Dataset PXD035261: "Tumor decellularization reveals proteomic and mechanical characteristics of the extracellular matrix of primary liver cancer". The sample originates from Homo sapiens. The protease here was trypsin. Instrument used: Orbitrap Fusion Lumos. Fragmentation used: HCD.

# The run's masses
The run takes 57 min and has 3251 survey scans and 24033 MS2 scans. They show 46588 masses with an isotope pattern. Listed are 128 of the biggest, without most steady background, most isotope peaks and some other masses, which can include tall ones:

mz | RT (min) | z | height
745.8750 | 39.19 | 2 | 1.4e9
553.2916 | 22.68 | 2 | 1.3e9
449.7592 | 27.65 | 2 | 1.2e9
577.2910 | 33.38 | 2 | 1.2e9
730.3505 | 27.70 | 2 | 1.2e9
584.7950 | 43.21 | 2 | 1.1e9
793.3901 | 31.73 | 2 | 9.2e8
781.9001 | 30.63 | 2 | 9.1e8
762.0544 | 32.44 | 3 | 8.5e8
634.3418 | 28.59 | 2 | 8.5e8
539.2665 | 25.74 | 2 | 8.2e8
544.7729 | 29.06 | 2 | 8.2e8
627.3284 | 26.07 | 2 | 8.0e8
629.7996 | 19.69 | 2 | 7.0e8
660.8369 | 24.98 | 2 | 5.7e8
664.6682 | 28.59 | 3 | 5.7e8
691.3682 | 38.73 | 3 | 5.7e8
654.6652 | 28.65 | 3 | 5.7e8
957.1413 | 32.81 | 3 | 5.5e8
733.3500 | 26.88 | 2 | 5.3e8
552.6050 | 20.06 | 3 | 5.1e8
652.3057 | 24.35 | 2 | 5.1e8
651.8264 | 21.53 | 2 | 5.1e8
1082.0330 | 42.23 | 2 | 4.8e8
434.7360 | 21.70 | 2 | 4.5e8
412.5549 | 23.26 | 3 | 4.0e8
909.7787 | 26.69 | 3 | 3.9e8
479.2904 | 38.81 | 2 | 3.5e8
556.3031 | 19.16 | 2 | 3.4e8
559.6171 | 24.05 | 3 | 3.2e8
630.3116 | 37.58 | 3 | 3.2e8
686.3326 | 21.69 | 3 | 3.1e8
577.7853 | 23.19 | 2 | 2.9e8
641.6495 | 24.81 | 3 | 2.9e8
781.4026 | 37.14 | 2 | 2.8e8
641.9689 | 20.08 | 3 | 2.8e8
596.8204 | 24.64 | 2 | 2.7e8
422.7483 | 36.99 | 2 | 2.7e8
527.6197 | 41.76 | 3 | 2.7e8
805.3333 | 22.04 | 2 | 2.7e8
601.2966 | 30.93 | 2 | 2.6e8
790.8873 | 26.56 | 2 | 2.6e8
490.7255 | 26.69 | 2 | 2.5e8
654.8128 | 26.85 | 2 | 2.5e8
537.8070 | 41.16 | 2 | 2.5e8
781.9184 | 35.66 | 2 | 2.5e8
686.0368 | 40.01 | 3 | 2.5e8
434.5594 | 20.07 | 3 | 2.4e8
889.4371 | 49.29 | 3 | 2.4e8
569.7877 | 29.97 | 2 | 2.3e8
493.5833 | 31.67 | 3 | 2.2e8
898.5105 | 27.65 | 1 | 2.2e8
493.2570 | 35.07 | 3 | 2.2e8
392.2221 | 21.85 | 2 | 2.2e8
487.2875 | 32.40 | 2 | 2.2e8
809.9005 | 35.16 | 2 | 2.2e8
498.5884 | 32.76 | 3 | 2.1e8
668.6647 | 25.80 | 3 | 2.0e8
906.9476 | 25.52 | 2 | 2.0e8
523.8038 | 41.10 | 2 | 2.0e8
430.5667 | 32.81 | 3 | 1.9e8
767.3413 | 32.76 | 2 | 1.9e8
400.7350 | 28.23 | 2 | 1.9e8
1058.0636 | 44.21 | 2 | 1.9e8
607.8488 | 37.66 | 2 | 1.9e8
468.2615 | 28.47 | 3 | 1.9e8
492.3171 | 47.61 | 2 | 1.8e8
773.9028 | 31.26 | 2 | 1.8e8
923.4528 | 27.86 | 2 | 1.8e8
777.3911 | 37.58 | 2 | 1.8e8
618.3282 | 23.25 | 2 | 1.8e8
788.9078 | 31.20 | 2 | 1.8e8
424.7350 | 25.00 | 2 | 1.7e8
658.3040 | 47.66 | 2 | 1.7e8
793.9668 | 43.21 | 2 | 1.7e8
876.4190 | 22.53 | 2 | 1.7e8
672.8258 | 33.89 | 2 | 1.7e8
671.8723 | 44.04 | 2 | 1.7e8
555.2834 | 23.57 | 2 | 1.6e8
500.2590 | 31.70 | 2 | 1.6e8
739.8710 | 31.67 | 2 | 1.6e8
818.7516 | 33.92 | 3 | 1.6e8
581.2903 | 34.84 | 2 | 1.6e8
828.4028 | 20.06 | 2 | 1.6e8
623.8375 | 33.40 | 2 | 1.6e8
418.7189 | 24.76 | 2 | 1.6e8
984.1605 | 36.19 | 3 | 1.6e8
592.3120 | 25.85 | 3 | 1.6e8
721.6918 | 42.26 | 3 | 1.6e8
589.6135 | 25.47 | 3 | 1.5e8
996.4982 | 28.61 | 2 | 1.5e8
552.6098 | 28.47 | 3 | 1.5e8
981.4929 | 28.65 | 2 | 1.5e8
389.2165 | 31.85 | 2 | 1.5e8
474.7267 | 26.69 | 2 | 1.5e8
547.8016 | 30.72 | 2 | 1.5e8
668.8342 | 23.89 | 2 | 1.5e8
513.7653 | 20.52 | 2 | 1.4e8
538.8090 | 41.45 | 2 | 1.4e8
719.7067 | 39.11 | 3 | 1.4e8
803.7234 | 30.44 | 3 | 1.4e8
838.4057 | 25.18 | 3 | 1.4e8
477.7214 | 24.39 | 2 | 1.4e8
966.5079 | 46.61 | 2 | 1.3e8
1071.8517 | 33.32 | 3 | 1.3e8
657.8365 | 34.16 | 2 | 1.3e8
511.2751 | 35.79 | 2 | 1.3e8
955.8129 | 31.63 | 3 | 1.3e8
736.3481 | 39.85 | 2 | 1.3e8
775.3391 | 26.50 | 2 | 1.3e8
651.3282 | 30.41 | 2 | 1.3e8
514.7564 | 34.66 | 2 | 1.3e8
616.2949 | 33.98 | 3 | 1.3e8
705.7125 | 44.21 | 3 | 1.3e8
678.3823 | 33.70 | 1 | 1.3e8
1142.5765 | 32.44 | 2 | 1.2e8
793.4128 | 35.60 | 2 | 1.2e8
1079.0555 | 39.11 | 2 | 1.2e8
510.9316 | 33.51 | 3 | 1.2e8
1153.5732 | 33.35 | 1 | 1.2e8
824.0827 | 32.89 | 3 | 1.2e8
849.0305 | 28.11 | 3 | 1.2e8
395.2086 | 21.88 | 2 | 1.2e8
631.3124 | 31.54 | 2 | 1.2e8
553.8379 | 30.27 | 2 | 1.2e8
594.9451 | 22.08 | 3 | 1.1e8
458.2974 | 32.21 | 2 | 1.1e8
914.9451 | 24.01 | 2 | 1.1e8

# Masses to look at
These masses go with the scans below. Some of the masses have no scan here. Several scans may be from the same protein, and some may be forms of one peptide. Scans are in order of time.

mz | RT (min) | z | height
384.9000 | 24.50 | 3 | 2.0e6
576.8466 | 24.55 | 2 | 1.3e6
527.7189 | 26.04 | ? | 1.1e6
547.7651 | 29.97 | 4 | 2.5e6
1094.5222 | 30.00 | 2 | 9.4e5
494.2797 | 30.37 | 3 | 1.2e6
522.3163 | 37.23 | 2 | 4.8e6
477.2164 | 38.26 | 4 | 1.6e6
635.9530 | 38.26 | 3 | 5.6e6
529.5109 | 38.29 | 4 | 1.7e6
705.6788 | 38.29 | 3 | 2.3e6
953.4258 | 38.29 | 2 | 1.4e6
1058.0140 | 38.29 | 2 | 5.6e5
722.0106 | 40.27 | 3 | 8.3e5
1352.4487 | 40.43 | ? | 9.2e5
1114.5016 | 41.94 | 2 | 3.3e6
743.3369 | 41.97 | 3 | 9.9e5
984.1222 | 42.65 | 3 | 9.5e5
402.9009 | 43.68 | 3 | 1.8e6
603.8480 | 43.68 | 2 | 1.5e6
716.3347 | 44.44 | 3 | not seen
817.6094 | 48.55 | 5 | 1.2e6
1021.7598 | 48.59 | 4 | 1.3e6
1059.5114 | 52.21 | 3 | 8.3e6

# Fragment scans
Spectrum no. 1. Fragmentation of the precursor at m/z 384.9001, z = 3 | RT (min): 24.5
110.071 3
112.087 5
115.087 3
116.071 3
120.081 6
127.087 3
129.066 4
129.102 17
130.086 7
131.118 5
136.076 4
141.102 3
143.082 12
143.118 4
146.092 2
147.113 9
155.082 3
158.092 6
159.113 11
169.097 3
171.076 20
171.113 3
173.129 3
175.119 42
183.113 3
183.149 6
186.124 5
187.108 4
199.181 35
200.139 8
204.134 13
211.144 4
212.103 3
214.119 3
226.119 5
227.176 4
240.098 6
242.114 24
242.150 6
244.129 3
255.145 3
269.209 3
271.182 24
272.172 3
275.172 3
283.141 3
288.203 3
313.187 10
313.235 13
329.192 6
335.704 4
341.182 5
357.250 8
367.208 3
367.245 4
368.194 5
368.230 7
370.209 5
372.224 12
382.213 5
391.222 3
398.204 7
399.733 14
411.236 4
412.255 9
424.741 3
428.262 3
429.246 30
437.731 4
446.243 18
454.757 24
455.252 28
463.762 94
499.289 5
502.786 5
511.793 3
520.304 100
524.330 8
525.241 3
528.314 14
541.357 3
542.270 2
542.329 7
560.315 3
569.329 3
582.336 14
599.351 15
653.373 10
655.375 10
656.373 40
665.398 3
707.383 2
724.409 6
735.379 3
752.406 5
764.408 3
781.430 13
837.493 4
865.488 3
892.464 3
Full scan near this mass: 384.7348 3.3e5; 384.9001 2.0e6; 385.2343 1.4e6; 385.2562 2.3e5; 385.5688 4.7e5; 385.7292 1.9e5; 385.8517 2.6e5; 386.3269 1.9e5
Identified fragments: imm. R-NH3 = 112.087, y1-NH3 = 158.092, y1 = 175.119, internal-PI-CO = 183.149, a2 = 199.181, internal-PI = 211.144, b2 = 227.176, internal-LQ = 242.150, y4^2 = 271.182, y2 = 288.203, y5^2 = 335.704, y3-H2O = 367.245, y3-NH3 = 368.230, internal-LQQ = 370.209, y6-NH3^2 = 391.222, y6^2 = 399.733, y7-H2O^2 = 454.757, y7-NH3^2 = 455.252, y7^2 = 463.762, y8-NH3^2 = 511.793, y8^2 = 520.304, y4-NH3 = 524.330, y4 = 541.357, internal-QQER = 542.270, y5-NH3 = 653.373, y6-NH3 = 781.430, a7 = 837.493, b7 = 865.488
Candidates:
- LLQQERPIR | confident
From: Fibrinogen beta chain (FGB, P02675)

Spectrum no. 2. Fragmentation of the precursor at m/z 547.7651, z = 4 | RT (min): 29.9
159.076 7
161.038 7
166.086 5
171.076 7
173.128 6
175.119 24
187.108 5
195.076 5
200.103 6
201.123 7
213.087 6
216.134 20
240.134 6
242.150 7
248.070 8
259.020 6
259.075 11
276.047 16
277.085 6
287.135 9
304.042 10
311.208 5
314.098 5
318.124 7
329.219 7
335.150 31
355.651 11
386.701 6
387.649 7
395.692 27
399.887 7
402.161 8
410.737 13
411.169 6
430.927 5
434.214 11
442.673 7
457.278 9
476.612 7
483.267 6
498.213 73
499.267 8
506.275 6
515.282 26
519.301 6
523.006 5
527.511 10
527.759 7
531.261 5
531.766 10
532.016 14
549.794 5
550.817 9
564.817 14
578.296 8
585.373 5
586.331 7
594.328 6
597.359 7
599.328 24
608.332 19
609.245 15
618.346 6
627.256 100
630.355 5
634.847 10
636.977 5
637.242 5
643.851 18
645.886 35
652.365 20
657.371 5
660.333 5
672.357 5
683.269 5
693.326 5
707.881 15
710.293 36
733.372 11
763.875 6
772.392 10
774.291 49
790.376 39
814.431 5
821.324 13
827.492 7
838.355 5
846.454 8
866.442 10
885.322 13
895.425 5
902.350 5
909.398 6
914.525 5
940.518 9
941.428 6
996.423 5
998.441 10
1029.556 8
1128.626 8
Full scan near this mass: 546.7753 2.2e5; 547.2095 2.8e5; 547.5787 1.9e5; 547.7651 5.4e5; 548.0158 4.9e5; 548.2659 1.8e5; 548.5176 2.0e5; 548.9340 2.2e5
Identified fragments: internal-SA = 159.076, y1 = 175.119, internal-VS = 187.108, internal-AQ = 200.103, b2 = 216.134, internal-IQ = 242.150, internal-M(ox)E-H2O = 259.075, internal-M(ox)E = 277.085, internal-SAQ = 287.135, b3-H2O = 311.208, y2-NH3 = 318.124, b3 = 329.219, y2 = 335.150, y5-CH4SO^2 = 355.651, y5^2 = 387.649, y6-H2O^2 = 442.673, b4 = 457.278, y3 = 498.213, b9-H2O^2 = 506.275, b9^2 = 515.282, precursor-CH4SO^4 = 531.766, precursor-CH4SO^4 iso1 = 532.016, b10^2 = 564.817, b5 = 585.373, b11-H2O^2 = 599.328, b11^2 = 608.332, y4-H2O = 609.245, y4 = 627.256, b12-H2O^2 = 634.847, b12^2 = 643.851, b13^2 = 707.881, y5-CH4SO = 710.293, b14-H2O^2 = 772.392, y5 = 774.291, b7 = 827.492, y6-CH4SO = 838.355, y6-NH3 = 885.322, y6 = 902.350, b8 = 914.525, y8-CH4SO = 996.423, b9 = 1029.556, b10 = 1128.626
Candidates:
- SKIQKLESDVSAQM(ox)EYC(cam)R | confident
From: Fibrinogen beta chain (FGB, P02675)

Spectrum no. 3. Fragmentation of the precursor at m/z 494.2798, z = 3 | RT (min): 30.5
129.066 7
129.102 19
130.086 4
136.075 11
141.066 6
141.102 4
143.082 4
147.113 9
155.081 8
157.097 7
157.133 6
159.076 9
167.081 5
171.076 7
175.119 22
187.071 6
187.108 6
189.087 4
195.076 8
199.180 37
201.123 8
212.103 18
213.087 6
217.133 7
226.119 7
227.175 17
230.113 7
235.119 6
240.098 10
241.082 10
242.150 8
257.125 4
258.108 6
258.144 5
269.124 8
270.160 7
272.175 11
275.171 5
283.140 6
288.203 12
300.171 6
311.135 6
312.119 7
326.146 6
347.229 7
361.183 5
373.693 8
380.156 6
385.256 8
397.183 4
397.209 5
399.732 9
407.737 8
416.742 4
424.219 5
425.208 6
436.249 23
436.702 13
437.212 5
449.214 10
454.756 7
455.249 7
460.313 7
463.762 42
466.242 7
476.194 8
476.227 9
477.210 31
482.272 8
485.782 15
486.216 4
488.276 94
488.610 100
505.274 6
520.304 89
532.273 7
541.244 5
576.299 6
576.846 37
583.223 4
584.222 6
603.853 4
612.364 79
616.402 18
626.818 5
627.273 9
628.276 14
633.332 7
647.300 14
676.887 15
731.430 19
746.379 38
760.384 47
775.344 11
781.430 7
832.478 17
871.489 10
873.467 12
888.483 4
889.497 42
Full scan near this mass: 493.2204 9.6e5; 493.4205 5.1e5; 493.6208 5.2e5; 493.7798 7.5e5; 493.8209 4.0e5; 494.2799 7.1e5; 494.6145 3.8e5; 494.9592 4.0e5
Relative to scan 1, the neutral mass is about 328.14 Da heavier. Recurring here: scan 1's y1, y2, y6^2, y7^2 and y8^2.
Identified fragments: y1 = 175.119, internal-LL-CO = 199.180, internal-LL = 227.175, a2 = 230.113, b2-H2O = 240.098, b2-NH3 = 241.082, internal-LQ = 242.150, internal-QQ = 257.125, b2 = 258.108, y2 = 288.203, b3-H2O = 311.135, b3-NH3 = 312.119, y3 = 385.256, y6^2 = 399.732, b4-H2O = 424.219, b4-NH3 = 425.208, y7-H2O^2 = 454.756, y7-NH3^2 = 455.249, y7^2 = 463.762, precursor-H2O^3 = 488.276, precursor-H2O^3 iso1 = 488.610, y8^2 = 520.304, y9^2 = 576.846, y10-NH3^2 = 603.853, y10^2 = 612.364, y11^2 = 676.887, y6-NH3 = 781.430
Candidates:
- QEALLQQERPIR | confident
From: Fibrinogen beta chain (FGB, P02675)

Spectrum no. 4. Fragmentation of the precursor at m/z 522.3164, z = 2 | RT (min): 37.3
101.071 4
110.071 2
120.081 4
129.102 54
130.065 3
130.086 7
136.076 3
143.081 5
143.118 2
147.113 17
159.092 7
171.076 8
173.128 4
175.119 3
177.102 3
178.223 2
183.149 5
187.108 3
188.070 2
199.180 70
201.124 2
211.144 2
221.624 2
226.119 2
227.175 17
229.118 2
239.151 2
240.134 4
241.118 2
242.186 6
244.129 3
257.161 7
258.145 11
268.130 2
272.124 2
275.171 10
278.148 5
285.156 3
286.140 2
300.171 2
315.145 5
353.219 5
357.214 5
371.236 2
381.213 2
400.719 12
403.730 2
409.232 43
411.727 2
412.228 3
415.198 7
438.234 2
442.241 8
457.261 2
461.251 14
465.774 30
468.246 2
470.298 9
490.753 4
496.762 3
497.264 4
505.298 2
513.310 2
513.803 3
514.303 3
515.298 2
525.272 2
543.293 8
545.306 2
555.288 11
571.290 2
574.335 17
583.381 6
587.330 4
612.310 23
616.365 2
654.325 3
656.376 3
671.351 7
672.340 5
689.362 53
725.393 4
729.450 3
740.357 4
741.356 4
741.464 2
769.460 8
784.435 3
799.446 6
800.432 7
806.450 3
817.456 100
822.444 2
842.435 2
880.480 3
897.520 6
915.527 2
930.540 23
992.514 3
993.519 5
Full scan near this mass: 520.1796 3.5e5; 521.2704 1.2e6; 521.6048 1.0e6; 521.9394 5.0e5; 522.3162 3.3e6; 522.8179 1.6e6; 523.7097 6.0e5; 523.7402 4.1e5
Identified fragments: imm. Q = 101.071, y1-H2O = 129.102, y1-NH3 = 130.086, y1 = 147.113, imm. W = 159.092, a2 = 199.180, internal-DL-CO = 201.124, b2 = 227.175, internal-DL = 229.118, internal-LK = 242.186, internal-KD = 244.129, y2-H2O = 257.161, y2-NH3 = 258.145, y2 = 275.171, internal-LW = 300.171, internal-WQ = 315.145, internal-LKD = 357.214, y6-NH3^2 = 400.719, y6^2 = 409.232, internal-DLW = 415.198, y7-NH3^2 = 457.261, y3 = 461.251, y7^2 = 465.774, b4 = 470.298, precursor-H2O^2 = 513.310, precursor-NH3^2 = 513.803, precursor-NH3^2 iso1 = 514.303, internal-KDLW = 543.293, y4 = 574.335, b5 = 583.381, y5-H2O = 671.351, y5-NH3 = 672.340, y5 = 689.362, a6 = 741.464, b6 = 769.460, y6-H2O = 799.446, y6-NH3 = 800.432, y6 = 817.456, b7 = 897.520, y7 = 930.540
Candidates:
- LLKDLWQK | confident
From: Fibrinogen beta chain (FGB, P02675)

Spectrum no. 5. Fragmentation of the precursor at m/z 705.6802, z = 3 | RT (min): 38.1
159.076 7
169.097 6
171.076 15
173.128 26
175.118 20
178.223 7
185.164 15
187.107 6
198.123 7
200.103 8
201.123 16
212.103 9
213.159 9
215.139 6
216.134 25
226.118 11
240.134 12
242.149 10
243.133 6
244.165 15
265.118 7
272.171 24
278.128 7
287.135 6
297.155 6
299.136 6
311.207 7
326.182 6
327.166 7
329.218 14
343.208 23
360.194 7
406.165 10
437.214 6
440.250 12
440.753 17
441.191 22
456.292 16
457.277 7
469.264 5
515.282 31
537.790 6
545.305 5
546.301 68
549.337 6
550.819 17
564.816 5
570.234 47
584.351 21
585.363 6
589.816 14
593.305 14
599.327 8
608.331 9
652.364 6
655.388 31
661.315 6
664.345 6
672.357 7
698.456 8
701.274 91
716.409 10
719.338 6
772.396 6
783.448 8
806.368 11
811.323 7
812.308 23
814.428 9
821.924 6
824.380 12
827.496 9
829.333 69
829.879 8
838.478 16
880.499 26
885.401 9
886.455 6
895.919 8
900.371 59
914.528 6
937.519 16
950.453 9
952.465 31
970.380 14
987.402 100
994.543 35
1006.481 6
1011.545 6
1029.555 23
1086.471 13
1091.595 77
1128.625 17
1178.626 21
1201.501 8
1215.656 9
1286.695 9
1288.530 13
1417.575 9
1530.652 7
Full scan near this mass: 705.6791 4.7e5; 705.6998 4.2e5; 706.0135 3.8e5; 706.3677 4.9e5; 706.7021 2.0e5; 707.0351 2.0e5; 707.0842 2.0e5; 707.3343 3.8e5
Against scan 2, the neutral mass is about 73.01 Da lighter. The peaks in common include that scan's b7, b8, b9, b9^2, b10, b10^2, b11^2 and y1. Shifted by that mass: that scan's y5 to 701.274, y6 to 829.333.
Identified fragments: internal-SA = 159.076, internal-VS-H2O = 169.097, y1 = 175.118, internal-VS = 187.107, b2-H2O = 198.123, internal-AQ = 200.103, internal-LE-CO = 215.139, b2 = 216.134, internal-IQ = 242.149, internal-LE = 243.133, y2 = 278.128, internal-SAQ = 287.135, b3-H2O = 311.207, b3 = 329.218, y6-H2O^2 = 406.165, b4-NH3 = 440.250, y3 = 441.191, b4 = 457.277, b9^2 = 515.282, b10^2 = 564.816, y4 = 570.234, b11-H2O^2 = 599.327, b11^2 = 608.331, b6 = 698.456, y5 = 701.274, y6-H2O = 811.323, y6-NH3 = 812.308, b7 = 827.496, y6 = 829.333, y14^2 = 829.879, y15-NH3^2 = 885.401, y7 = 900.371, b8 = 914.528, y16^2 = 950.453, y8-NH3 = 970.380, y8 = 987.402, b9-H2O = 1011.545, b9 = 1029.555, y9 = 1086.471, b10 = 1128.625, y10 = 1201.501, b11 = 1215.656, b12 = 1286.695, y11 = 1288.530, y12 = 1417.575, y13 = 1530.652
Candidates:
- SKIQKLESDVSAQMEYCR | confident
From: Fibrinogen beta chain (FGB, P02675)

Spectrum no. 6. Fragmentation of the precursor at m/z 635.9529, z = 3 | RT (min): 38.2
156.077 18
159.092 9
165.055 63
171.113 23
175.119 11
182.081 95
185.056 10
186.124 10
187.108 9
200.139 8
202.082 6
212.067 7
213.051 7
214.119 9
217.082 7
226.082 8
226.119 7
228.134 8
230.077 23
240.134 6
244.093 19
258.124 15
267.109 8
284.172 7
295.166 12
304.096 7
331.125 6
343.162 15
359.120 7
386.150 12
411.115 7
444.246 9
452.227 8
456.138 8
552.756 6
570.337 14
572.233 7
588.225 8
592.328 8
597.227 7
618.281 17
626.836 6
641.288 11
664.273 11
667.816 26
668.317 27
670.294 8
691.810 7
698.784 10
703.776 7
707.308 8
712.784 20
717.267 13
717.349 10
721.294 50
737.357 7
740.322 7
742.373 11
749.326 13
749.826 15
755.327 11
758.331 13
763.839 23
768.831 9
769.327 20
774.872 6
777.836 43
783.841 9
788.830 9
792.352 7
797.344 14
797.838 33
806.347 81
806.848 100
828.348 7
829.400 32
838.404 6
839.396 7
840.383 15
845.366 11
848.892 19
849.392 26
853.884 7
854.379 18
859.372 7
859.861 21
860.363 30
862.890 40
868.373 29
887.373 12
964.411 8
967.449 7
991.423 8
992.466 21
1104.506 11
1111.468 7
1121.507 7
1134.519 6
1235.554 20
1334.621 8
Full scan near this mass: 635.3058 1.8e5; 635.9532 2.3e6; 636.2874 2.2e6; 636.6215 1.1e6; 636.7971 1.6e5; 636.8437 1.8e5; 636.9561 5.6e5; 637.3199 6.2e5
Identified fragments: y1 = 156.077, a2 = 202.082, b2-H2O = 212.067, b2-NH3 = 213.051, b2 = 230.077, y2 = 284.172, a3 = 331.125, b3 = 359.120, b4-NH3 = 456.138, b5 = 572.233, y10^2 = 618.281, y11^2 = 667.816, y11^2 iso1 = 668.317, y12^2 = 717.349, y6 = 742.373, y7 = 829.400, y8 = 992.466, y9 = 1121.507, y10 = 1235.554, y11 = 1334.621
Candidates:
- DNENVVNEYSSELEKH | confident
From: Fibrinogen beta chain (FGB, P02675)

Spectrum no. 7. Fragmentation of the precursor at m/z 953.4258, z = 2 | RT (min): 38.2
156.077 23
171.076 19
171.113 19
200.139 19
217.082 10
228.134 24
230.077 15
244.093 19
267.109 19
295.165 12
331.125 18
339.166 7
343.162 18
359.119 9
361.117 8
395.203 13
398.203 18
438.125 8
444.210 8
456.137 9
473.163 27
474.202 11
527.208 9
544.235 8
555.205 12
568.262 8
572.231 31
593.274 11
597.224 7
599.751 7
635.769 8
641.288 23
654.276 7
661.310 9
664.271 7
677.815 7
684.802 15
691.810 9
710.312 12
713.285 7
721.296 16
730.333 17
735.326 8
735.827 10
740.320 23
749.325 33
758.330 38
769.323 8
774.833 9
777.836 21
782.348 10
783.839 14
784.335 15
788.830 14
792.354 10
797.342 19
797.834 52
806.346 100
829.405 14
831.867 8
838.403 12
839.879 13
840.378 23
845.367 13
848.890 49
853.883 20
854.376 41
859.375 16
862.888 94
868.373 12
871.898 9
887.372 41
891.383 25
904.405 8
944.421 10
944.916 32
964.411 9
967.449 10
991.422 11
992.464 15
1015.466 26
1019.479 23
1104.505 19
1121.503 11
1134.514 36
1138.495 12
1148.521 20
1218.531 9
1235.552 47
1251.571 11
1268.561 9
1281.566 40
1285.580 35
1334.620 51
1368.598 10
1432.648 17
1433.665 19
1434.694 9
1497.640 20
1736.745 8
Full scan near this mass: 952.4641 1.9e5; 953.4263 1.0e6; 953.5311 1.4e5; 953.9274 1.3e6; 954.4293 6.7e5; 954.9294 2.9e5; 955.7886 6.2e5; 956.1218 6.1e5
The same neutral mass as scan 6, in a different charge state and at about the same time. The peaks in common include scan 6's b3, b5, y1, y7, y8, y9, y10 and y11.
Identified fragments: y1 = 156.077, b2 = 230.077, a3 = 331.125, internal-ENV = 343.162, b3 = 359.119, y3-H2O = 395.203, b4-NH3 = 456.137, b4 = 473.163, a5 = 544.235, b5-NH3 = 555.205, b5 = 572.231, b6-NH3 = 654.276, y7 = 829.405, precursor-H2O^2 = 944.421, precursor-NH3^2 = 944.916, y8 = 992.464, y9 = 1121.503, y10-NH3 = 1218.531, y10 = 1235.552, y11 = 1334.620
Candidates:
- DNENVVNEYSSELEKH | confident
From: Fibrinogen beta chain (FGB, P02675)

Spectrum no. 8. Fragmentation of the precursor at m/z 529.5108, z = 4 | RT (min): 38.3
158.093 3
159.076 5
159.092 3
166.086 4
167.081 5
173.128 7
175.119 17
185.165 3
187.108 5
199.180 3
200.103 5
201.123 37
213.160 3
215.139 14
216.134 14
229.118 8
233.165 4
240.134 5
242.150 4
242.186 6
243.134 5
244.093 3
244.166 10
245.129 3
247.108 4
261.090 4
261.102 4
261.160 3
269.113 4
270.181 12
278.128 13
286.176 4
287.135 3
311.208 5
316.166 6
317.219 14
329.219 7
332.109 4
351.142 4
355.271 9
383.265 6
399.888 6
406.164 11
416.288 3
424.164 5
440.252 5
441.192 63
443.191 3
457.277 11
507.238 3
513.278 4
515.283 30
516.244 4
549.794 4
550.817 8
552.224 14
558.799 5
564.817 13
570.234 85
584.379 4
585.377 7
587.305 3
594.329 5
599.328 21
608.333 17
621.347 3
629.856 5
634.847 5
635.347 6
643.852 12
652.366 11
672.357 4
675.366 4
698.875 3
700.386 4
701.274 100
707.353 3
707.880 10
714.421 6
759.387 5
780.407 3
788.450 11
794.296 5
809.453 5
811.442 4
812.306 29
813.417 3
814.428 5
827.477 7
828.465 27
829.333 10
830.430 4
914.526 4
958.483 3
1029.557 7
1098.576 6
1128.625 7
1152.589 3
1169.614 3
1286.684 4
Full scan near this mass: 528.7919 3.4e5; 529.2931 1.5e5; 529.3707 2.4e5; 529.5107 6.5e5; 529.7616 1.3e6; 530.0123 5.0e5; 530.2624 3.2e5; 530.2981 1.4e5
The same neutral mass as scan 5, in a different charge state and at about the same time. Shared peaks include scan 5's b11^2, b12, y1, y2, y3, y4, y5 and y6.
Identified fragments: y1-NH3 = 158.093, internal-SA = 159.076, y1 = 175.119, internal-VS = 187.108, internal-AQ = 200.103, internal-LE-CO = 215.139, b2 = 216.134, internal-IQ = 242.150, internal-KI = 242.186, internal-LE = 243.134, internal-ME = 261.090, y2-NH3 = 261.102, y2 = 278.128, internal-SAQ = 287.135, b3-H2O = 311.208, b3 = 329.219, internal-ESD = 332.109, y5^2 = 351.142, y6-H2O^2 = 406.164, y3-NH3 = 424.164, b4-NH3 = 440.252, y3 = 441.192, b4 = 457.277, b9^2 = 515.283, y4-H2O = 552.224, b10^2 = 564.817, y4 = 570.234, b5 = 585.377, b11-H2O^2 = 599.328, b11^2 = 608.333, b12-H2O^2 = 634.847, b12-H2O^2 iso1 = 635.347, b12^2 = 643.852, b13-H2O^2 = 698.875, y5 = 701.274, b13^2 = 707.880, y6-NH3 = 812.306, y6 = 829.333, b8 = 914.526, b9 = 1029.557, b10 = 1128.625, b12 = 1286.684
Candidates:
- SKIQKLESDVSAQMEYCR | confident
From: Fibrinogen beta chain (FGB, P02675)

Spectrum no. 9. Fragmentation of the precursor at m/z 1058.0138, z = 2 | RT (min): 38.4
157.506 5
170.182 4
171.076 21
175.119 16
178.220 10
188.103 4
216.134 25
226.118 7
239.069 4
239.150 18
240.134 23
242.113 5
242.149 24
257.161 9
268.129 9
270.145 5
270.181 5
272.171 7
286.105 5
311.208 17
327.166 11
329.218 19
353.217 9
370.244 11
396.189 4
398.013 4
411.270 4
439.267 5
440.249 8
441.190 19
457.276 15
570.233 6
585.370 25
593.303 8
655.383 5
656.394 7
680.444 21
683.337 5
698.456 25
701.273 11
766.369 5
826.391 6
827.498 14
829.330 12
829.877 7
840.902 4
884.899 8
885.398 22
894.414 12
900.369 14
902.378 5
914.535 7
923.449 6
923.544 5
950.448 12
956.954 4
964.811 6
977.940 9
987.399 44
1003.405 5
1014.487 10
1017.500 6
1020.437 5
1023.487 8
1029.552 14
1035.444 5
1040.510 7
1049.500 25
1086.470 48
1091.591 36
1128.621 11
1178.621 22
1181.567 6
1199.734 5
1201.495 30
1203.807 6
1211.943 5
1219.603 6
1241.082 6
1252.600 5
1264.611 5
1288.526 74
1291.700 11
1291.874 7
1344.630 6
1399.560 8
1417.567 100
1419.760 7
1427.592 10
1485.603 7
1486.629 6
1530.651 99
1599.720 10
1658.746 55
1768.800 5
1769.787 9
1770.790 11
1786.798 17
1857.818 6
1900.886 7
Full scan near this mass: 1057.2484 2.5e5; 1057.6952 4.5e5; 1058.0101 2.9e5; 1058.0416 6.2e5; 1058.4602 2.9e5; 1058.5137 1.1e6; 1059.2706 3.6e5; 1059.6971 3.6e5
The same neutral mass as scan 8, in a different charge state and at about the same time. Recurring here: scan 8's b8, b9, b10, y1, y3, y4, y5 and y6.
Identified fragments: y1 = 175.119, b2 = 216.134, internal-IQ = 242.149, internal-QK = 257.161, b3-H2O = 311.208, b3 = 329.218, internal-KIQ = 370.244, b4-H2O = 439.267, b4-NH3 = 440.249, y3 = 441.190, b4 = 457.276, y4 = 570.233, b5 = 585.370, b6-H2O = 680.444, b6 = 698.456, y5 = 701.273, b7 = 827.498, y6 = 829.330, y14^2 = 829.877, y15-H2O^2 = 884.899, y15-NH3^2 = 885.398, y7 = 900.369, b8 = 914.535, y16^2 = 950.448, y8 = 987.399, y17^2 = 1014.487, b9 = 1029.552, precursor-NH3^2 = 1049.500, y9 = 1086.470, b10 = 1128.621, y10 = 1201.495, y11 = 1288.526, y12-H2O = 1399.560, y12 = 1417.567, y13 = 1530.651, y14 = 1658.746, y15-H2O = 1768.800, y15-NH3 = 1769.787, y15-NH3 iso1 = 1770.790, y15 = 1786.798
Candidates:
- SKIQKLESDVSAQMEYCR | confident
From: Fibrinogen beta chain (FGB, P02675)

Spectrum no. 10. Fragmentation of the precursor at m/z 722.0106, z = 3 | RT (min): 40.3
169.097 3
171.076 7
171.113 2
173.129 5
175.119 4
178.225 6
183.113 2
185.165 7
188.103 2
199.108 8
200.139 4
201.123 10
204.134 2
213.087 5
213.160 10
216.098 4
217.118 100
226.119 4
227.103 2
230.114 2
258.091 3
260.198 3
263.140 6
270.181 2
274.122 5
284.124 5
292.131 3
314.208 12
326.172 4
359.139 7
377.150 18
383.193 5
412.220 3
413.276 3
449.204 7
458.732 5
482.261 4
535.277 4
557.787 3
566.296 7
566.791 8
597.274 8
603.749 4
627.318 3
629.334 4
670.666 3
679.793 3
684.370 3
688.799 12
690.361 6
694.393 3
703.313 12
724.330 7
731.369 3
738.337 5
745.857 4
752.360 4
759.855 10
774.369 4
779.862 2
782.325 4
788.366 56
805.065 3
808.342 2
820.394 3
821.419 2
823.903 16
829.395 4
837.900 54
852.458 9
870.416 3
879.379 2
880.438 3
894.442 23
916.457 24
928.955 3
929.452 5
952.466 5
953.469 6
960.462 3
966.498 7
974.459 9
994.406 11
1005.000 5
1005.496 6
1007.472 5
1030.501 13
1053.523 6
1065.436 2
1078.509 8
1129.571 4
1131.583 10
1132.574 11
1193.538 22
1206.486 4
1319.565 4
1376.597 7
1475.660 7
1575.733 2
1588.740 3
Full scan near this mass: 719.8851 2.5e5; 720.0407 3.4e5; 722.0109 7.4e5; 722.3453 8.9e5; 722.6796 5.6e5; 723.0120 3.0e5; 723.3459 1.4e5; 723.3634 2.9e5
Identified fragments: internal-AP = 169.097, internal-LG = 171.113, b2-NH3 = 183.113, internal-VL-CO = 185.165, y2-H2O = 199.108, b2 = 200.139, internal-PD = 213.087, internal-VL = 213.160, y2 = 217.118, internal-C(cam)P = 258.091, internal-LGV = 270.181, internal-C(cam)L = 274.122, internal-APD = 284.124, internal-PDL = 326.172, y3-H2O = 359.139, y3 = 377.150, internal-PDLG = 383.193, b4 = 412.220, internal-PDLGV = 482.261, b12^2 = 597.274, b14^2 = 703.313, b15^2 = 759.855, b16^2 = 788.366, b17^2 = 837.900, b9 = 870.416, b18^2 = 894.442, y9-H2O = 953.469, b19^2 = 974.459, b10 = 1007.472, b11 = 1078.509, b12 = 1193.538, b16 = 1575.733
Candidates:
- KAPDAGGC(cam)LHADPDLGVLC(cam)PT | confident
From: Fibrinogen beta chain (FGB, P02675)

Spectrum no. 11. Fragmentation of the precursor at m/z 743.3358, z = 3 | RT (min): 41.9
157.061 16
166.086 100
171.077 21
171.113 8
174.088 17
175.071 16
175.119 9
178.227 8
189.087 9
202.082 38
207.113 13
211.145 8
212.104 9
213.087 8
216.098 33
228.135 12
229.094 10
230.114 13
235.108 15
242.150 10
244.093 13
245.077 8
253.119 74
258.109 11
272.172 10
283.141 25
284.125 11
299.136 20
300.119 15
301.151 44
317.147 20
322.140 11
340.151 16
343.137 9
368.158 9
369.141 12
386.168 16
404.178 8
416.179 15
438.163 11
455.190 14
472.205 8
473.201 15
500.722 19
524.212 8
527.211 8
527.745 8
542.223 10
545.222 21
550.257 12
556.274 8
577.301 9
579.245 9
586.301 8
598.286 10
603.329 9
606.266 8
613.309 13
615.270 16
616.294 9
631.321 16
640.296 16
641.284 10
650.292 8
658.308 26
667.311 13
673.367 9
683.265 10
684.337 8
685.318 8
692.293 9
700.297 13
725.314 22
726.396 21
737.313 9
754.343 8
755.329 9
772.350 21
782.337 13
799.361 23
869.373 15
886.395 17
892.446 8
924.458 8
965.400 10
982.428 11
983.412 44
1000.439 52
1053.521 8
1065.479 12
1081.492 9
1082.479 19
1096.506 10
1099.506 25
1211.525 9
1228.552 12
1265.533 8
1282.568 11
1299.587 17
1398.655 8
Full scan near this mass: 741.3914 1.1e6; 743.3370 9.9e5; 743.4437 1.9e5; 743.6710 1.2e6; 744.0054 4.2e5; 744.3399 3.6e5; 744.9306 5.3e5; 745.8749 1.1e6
Identified fragments: internal-SS-H2O = 157.061, y1 = 166.086, internal-TS-H2O = 171.077, internal-AV = 171.113, a2 = 174.088, internal-SS = 175.071, internal-TS = 189.087, b2 = 202.082, internal-QT-H2O = 212.104, internal-SQ = 216.098, internal-LN = 228.135, internal-NN = 229.094, internal-QT = 230.114, y2-H2O = 235.108, internal-DE = 245.077, y2 = 253.119, b3-H2O = 283.141, b3-NH3 = 284.125, internal-SQT-H2O = 299.136, b3 = 301.151, internal-SQT = 317.147, y3-H2O = 322.140, y3 = 340.151, internal-NNN = 343.137, internal-SQTS = 404.178, b4 = 416.179, internal-DELN = 472.205, b5-H2O = 527.211, b5 = 545.222, y6 = 615.270, b6-H2O = 640.296, b6-NH3 = 641.284, b6 = 658.308, y7-H2O = 725.314, b7-H2O = 754.343, b7-NH3 = 755.329, b7 = 772.350, b8-NH3 = 869.373, b8 = 886.395, b9-H2O = 982.428, b9-NH3 = 983.412, b9 = 1000.439, b10-H2O = 1081.492, b10-NH3 = 1082.479, b10 = 1099.506, b11-NH3 = 1211.525, b11 = 1228.552, b12-NH3 = 1282.568, b12 = 1299.587, b13 = 1398.655
Candidates:
- NSVDELNNNVEAVSQTSSSSF | confident
From: Fibrinogen beta chain (FGB, P02675)

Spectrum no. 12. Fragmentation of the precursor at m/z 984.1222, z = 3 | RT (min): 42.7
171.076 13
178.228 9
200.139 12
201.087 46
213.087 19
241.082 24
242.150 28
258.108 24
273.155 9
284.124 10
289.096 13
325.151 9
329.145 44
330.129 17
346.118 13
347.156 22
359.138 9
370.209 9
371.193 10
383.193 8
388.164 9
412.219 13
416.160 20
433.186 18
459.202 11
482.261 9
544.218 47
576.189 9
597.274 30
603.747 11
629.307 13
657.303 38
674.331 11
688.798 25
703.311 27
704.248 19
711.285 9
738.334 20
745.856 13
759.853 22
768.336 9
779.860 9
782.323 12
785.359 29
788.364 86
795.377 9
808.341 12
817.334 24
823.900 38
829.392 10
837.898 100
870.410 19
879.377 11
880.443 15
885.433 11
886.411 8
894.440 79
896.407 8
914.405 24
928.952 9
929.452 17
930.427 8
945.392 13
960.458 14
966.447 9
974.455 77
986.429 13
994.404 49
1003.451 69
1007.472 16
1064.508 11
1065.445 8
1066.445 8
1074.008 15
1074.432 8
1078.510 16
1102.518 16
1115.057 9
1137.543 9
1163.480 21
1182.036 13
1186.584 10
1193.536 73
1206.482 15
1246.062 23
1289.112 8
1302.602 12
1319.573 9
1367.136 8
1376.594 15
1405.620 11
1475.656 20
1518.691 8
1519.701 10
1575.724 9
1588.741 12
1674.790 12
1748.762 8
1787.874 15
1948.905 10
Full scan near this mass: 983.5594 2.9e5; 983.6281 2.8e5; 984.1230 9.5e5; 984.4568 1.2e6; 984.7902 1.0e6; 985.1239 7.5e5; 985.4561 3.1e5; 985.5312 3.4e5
Compared with scan 10, the neutral mass is about 786.33 Da heavier. Recurring here: that scan's b12^2, b14^2, b15^2, b16, b16^2, b17^2, b18^2 and b19^2. Shifted by that mass: scan 10's y2 to 1003.451 (y9 here), y3 to 1163.480 (y10 here).
Identified fragments: b2 = 200.139, y2-H2O = 201.087, internal-PD = 213.087, internal-QL = 242.150, internal-QE = 258.108, internal-APD = 284.124, internal-C(cam)Q = 289.096, y3-H2O = 329.145, y3-NH3 = 330.129, internal-GC(cam)Q = 346.118, y3 = 347.156, internal-C(cam)PT = 359.138, internal-QLQ = 370.209, internal-LQE = 371.193, internal-PDLG = 383.193, internal-GGC(cam)L = 388.164, b4 = 412.219, internal-C(cam)PTG = 416.160, internal-GC(cam)QL = 459.202, internal-PDLGV = 482.261, internal-PTGC(cam)Q = 544.218, b12^2 = 597.274, internal-PTGC(cam)QL = 657.303, b14^2 = 703.311, b15^2 = 759.853, b16^2 = 788.364, b17-NH3^2 = 829.392, b17^2 = 837.898, b9 = 870.410, b18-H2O^2 = 885.433, b18^2 = 894.440, b19^2 = 974.455, y9-NH3 = 986.429, y9 = 1003.451, b10 = 1007.472, b21-H2O^2 = 1064.508, b11 = 1078.510, y10 = 1163.480, b23^2 = 1182.036, b12 = 1193.536, b24^2 = 1246.062, b25^2 = 1302.602, b14 = 1405.620, b15 = 1518.691, b15 iso1 = 1519.701, b16 = 1575.724, b17 = 1674.790, b18 = 1787.874
Candidates:
- KAPDAGGC(cam)LHADPDLGVLC(cam)PTGC(cam)QLQEA | confident
From: Fibrinogen beta chain (FGB, P02675)

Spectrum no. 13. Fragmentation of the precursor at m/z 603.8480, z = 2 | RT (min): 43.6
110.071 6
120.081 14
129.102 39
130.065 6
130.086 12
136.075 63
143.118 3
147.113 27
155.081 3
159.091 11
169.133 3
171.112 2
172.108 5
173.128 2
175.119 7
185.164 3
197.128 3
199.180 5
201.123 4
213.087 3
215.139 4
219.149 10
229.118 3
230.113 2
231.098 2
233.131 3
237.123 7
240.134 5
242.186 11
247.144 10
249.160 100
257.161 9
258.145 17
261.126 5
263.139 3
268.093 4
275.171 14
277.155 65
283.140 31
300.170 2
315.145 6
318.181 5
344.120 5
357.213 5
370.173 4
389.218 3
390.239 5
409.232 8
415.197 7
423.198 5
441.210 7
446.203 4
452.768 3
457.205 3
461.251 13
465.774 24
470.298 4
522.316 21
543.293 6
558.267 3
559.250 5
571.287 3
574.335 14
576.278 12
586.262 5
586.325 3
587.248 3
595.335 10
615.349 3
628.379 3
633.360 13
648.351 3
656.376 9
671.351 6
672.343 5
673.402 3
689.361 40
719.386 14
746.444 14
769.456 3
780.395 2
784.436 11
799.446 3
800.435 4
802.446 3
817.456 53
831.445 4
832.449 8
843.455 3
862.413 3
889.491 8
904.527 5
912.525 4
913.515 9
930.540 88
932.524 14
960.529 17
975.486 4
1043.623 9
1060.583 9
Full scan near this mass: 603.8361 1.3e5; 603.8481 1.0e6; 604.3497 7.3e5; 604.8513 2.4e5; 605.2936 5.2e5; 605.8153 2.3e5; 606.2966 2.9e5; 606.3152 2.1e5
Against scan 4, this peptide measures about 163.06 Da heavier. Shared peaks include that scan's y2, y3, y4, y5, y6, y6^2, y7 and y7^2. Shifted by that mass: that scan's b2 to 390.239 (b3 here), b4 to 633.360 (b5 here), b5 to 746.444 (b6 here), b6 to 932.524 (b7 here), b7 to 1060.583 (b8 here).
Identified fragments: y1-H2O = 129.102, y1-NH3 = 130.086, imm. Y = 136.075, y1 = 147.113, imm. W = 159.091, internal-DL-CO = 201.123, internal-DL = 229.118, internal-LK = 242.186, a2 = 249.160, y2-H2O = 257.161, y2-NH3 = 258.145, y2 = 275.171, b2 = 277.155, internal-LW = 300.170, internal-WQ = 315.145, internal-LKD = 357.213, b3 = 390.239, y6^2 = 409.232, internal-DLW = 415.197, y3 = 461.251, y7^2 = 465.774, internal-LLKD = 470.298, y8^2 = 522.316, internal-KDLW = 543.293, y4 = 574.335, precursor-NH3^2 = 595.335, b5-H2O = 615.349, b5 = 633.360, y5-H2O = 671.351, y5 = 689.361, b6 = 746.444, y6-H2O = 799.446, y6-NH3 = 800.435, y6 = 817.456, a7 = 904.527, y7-H2O = 912.525, y7-NH3 = 913.515, y7 = 930.540, b7 = 932.524, y8 = 1043.623, b8 = 1060.583
Candidates:
- YLLKDLWQK | confident
From: Fibrinogen beta chain (FGB, P02675)

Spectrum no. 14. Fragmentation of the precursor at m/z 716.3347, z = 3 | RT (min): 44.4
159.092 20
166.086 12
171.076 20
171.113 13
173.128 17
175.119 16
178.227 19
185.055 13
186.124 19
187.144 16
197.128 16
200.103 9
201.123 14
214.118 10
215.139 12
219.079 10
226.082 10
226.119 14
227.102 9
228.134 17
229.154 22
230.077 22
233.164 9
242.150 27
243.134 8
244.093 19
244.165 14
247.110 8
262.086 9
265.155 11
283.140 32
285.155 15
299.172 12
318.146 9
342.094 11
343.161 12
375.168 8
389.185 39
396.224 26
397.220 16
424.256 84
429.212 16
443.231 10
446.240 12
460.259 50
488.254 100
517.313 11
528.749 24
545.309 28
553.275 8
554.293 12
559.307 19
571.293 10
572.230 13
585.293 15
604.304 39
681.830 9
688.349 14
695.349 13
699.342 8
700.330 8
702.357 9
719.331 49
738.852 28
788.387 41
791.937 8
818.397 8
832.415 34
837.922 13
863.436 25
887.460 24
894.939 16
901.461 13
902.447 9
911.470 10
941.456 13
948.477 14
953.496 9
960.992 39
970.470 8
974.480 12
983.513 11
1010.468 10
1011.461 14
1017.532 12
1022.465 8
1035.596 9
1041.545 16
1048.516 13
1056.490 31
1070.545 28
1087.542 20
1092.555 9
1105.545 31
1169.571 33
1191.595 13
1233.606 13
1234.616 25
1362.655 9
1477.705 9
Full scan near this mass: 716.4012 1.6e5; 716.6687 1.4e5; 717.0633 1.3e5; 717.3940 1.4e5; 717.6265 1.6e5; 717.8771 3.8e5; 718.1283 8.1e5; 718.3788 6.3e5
Against scan 7, this peptide measures about 241.15 Da heavier. Shared peaks include scan 7's b2 and b5. Moved by the same mass: scan 7's y1 to 397.220 (y3 here), y7 to 1070.545 (y9 here), y8 to 1233.606 (y10 here), y9 to 1362.655 (y11 here).
Identified fragments: b2 = 230.077, y2-H2O = 242.150, y2-NH3 = 243.134, b3-NH3 = 342.094, y3 = 397.220, b5 = 572.230, y11^2 = 681.830, y12^2 = 738.852, y13^2 = 788.387, y14^2 = 837.922, y15^2 = 894.939, y8 = 983.513, y9 = 1070.545, y10 = 1233.606, y11 = 1362.655
Candidates:
- DNENVVNEYSSELEKHQL | fairly confident
From: Fibrinogen beta chain (FGB, P02675)

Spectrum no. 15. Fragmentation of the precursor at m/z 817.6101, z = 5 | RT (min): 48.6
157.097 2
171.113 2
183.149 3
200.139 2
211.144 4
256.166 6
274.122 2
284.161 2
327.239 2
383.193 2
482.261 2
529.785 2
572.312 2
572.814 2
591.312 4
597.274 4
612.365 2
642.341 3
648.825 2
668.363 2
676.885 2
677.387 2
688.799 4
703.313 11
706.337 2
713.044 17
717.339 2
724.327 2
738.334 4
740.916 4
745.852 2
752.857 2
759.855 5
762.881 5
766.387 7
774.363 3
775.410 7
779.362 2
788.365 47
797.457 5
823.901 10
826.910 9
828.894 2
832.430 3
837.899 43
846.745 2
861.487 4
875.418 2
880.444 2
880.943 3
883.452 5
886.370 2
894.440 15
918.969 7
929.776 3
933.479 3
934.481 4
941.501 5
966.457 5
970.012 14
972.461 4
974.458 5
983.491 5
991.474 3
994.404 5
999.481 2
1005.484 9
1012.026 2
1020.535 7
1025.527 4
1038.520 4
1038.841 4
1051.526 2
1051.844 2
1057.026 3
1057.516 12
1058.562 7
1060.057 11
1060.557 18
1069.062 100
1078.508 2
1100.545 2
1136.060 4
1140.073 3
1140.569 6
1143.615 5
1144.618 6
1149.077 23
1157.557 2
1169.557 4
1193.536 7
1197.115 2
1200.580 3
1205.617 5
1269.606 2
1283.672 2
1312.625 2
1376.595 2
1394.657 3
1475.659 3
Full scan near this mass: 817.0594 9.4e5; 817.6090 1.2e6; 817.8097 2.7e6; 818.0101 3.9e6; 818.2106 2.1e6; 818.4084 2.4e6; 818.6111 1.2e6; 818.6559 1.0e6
Compared with scan 12, the neutral mass is about 1133.67 Da heavier. Shared peaks include scan 12's b12, b12^2, b14^2, b15^2, b16^2, b17^2, b18^2 and b19^2.
Identified fragments: internal-GV = 157.097, internal-LG = 171.113, internal-PI-CO = 183.149, b2 = 200.139, internal-PI = 211.144, internal-C(cam)L = 274.122, internal-PDLG = 383.193, internal-PDLGV = 482.261, b12^2 = 597.274, y10^2 = 612.365, y11^2 = 676.885, y11^2 iso1 = 677.387, b14^2 = 703.313, y18^3 = 713.044, y12^2 = 740.916, b15^2 = 759.855, y19^3 = 766.387, b16-H2O^2 = 779.362, b16^2 = 788.365, y13^2 = 797.457, b17-H2O^2 = 828.894, b17^2 = 837.899, y14^2 = 861.487, b18^2 = 894.440, y15^2 = 941.501, y16^2 = 970.012, b19^2 = 974.458, y17-NH3^2 = 1012.026, y17^2 = 1020.535, y18-H2O^2 = 1060.057, y18-NH3^2 = 1060.557, y18^2 = 1069.062, b11 = 1078.508, y19-H2O^2 = 1140.073, y19-NH3^2 = 1140.569, y19^2 = 1149.077, b12 = 1193.536, y20-NH3^2 = 1197.115, y20^2 = 1205.617, y22^2 = 1283.672
Candidates:
- KAPDAGGC(cam)LHADPDLGVLC(cam)PTGC(cam)QLQEALLQQERPIR | fairly confident
From: Fibrinogen beta chain (FGB, P02675)

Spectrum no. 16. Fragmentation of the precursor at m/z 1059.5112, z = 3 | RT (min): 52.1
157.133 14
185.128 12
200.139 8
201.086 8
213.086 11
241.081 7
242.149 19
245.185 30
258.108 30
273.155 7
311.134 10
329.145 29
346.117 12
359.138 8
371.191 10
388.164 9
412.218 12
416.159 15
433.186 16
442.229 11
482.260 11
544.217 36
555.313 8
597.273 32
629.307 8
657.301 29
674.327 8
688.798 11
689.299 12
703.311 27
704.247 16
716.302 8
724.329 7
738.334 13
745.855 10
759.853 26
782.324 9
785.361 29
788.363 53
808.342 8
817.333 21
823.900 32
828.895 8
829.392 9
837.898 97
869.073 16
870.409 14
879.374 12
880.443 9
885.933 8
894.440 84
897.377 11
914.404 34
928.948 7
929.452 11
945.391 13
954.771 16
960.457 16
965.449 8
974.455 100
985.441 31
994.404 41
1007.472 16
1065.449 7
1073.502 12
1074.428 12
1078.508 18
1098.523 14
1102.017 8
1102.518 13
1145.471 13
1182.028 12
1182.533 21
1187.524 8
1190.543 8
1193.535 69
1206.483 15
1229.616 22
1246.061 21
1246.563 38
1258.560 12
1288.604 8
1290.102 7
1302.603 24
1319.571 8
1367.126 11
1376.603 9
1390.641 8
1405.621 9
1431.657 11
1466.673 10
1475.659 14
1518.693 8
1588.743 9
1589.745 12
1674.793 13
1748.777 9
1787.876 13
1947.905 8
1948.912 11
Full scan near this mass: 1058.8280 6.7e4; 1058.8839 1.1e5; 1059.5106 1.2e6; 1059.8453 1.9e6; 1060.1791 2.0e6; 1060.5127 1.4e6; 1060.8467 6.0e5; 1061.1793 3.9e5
Compared with scan 12, the neutral mass is about 226.17 Da heavier. Recurring here: that scan's b17, b17^2, b18, b18^2, b19^2, b23^2, b24^2 and b25^2. Shifted by that mass: scan 12's y9 to 1229.616 (y11 here).
Identified fragments: internal-AL-CO = 157.133, internal-AL = 185.128, b2 = 200.139, internal-EA = 201.086, internal-PD = 213.086, internal-QL = 242.149, y2 = 245.185, internal-QE = 258.108, internal-QEA-H2O = 311.134, internal-QEA = 329.145, internal-GC(cam)Q = 346.117, internal-C(cam)PT = 359.138, internal-LQE = 371.191, internal-GGC(cam)L = 388.164, b4 = 412.218, internal-C(cam)PTG = 416.159, internal-LQEA = 442.229, internal-PDLGV = 482.260, internal-PTGC(cam)Q = 544.217, y5-H2O = 555.313, b12^2 = 597.273, internal-PTGC(cam)QL = 657.301, b14^2 = 703.311, b15^2 = 759.853, b16^2 = 788.363, b17-H2O^2 = 828.895, b17-NH3^2 = 829.392, b17^2 = 837.898, b9 = 870.409, b18-NH3^2 = 885.933, b18^2 = 894.440, b19-H2O^2 = 965.449, b19^2 = 974.455, b10 = 1007.472, b21^2 = 1073.502, b11 = 1078.508, b22^2 = 1102.017, b22^2 iso1 = 1102.518, b23^2 = 1182.028, b23^2 iso1 = 1182.533, b12 = 1193.535, y11 = 1229.616, b24^2 = 1246.061, b24^2 iso1 = 1246.563, b25^2 = 1302.603, b14 = 1405.621, y27-H2O^2 = 1431.657, b28^2 = 1466.673, b15 = 1518.693, b17 = 1674.793, b18 = 1787.876, b19 = 1947.905, b19 iso1 = 1948.912
Candidates:
- KAPDAGGC(cam)LHADPDLGVLC(cam)PTGC(cam)QLQEALL | confident
From: Fibrinogen beta chain (FGB, P02675)

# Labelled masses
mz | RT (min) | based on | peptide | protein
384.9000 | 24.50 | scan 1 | LLQQERPIR | FGB
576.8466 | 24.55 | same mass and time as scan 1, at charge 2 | LLQQERPIR | FGB
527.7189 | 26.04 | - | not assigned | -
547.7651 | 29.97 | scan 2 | SKIQKLESDVSAQM(ox)EYC(cam)R | FGB
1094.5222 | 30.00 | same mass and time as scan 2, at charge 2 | SKIQKLESDVSAQM(ox)EYC(cam)R | FGB
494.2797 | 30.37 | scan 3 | QEALLQQERPIR | FGB
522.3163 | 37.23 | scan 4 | LLKDLWQK | FGB
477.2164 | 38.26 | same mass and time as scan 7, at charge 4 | DNENVVNEYSSELEKH | FGB
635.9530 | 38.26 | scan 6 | DNENVVNEYSSELEKH | FGB
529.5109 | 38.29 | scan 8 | SKIQKLESDVSAQMEYCR | FGB
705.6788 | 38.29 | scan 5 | SKIQKLESDVSAQMEYCR | FGB
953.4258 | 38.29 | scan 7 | DNENVVNEYSSELEKH | FGB
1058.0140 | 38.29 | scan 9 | SKIQKLESDVSAQMEYCR | FGB
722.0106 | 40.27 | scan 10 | KAPDAGGC(cam)LHADPDLGVLC(cam)PT | FGB
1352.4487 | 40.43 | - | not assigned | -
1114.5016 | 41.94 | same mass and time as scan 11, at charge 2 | NSVDELNNNVEAVSQTSSSSF | FGB
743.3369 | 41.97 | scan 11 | NSVDELNNNVEAVSQTSSSSF | FGB
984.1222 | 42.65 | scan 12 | KAPDAGGC(cam)LHADPDLGVLC(cam)PTGC(cam)QLQEA | FGB
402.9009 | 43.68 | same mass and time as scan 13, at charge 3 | YLLKDLWQK | FGB
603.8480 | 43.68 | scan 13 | YLLKDLWQK | FGB
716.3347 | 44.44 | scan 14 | DNENVVNEYSSELEKHQL | FGB
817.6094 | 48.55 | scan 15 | KAPDAGGC(cam)LHADPDLGVLC(cam)PTGC(cam)QLQEALLQQERPIR | FGB
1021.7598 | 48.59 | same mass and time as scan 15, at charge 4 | KAPDAGGC(cam)LHADPDLGVLC(cam)PTGC(cam)QLQEALLQQERPIR | FGB
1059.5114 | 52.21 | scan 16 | KAPDAGGC(cam)LHADPDLGVLC(cam)PTGC(cam)QLQEALL | FGB

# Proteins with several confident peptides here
- Scans 1, 2, 3, 4, 5, 6, 7, 8, 9, 10, 11, 12, 13, 14, 15 and 16: 12 peptides of Fibrinogen beta chain (FGB, P02675). These scans cover residues 88-145, 149-157, 164-181 and 207-224 of its 491 residues.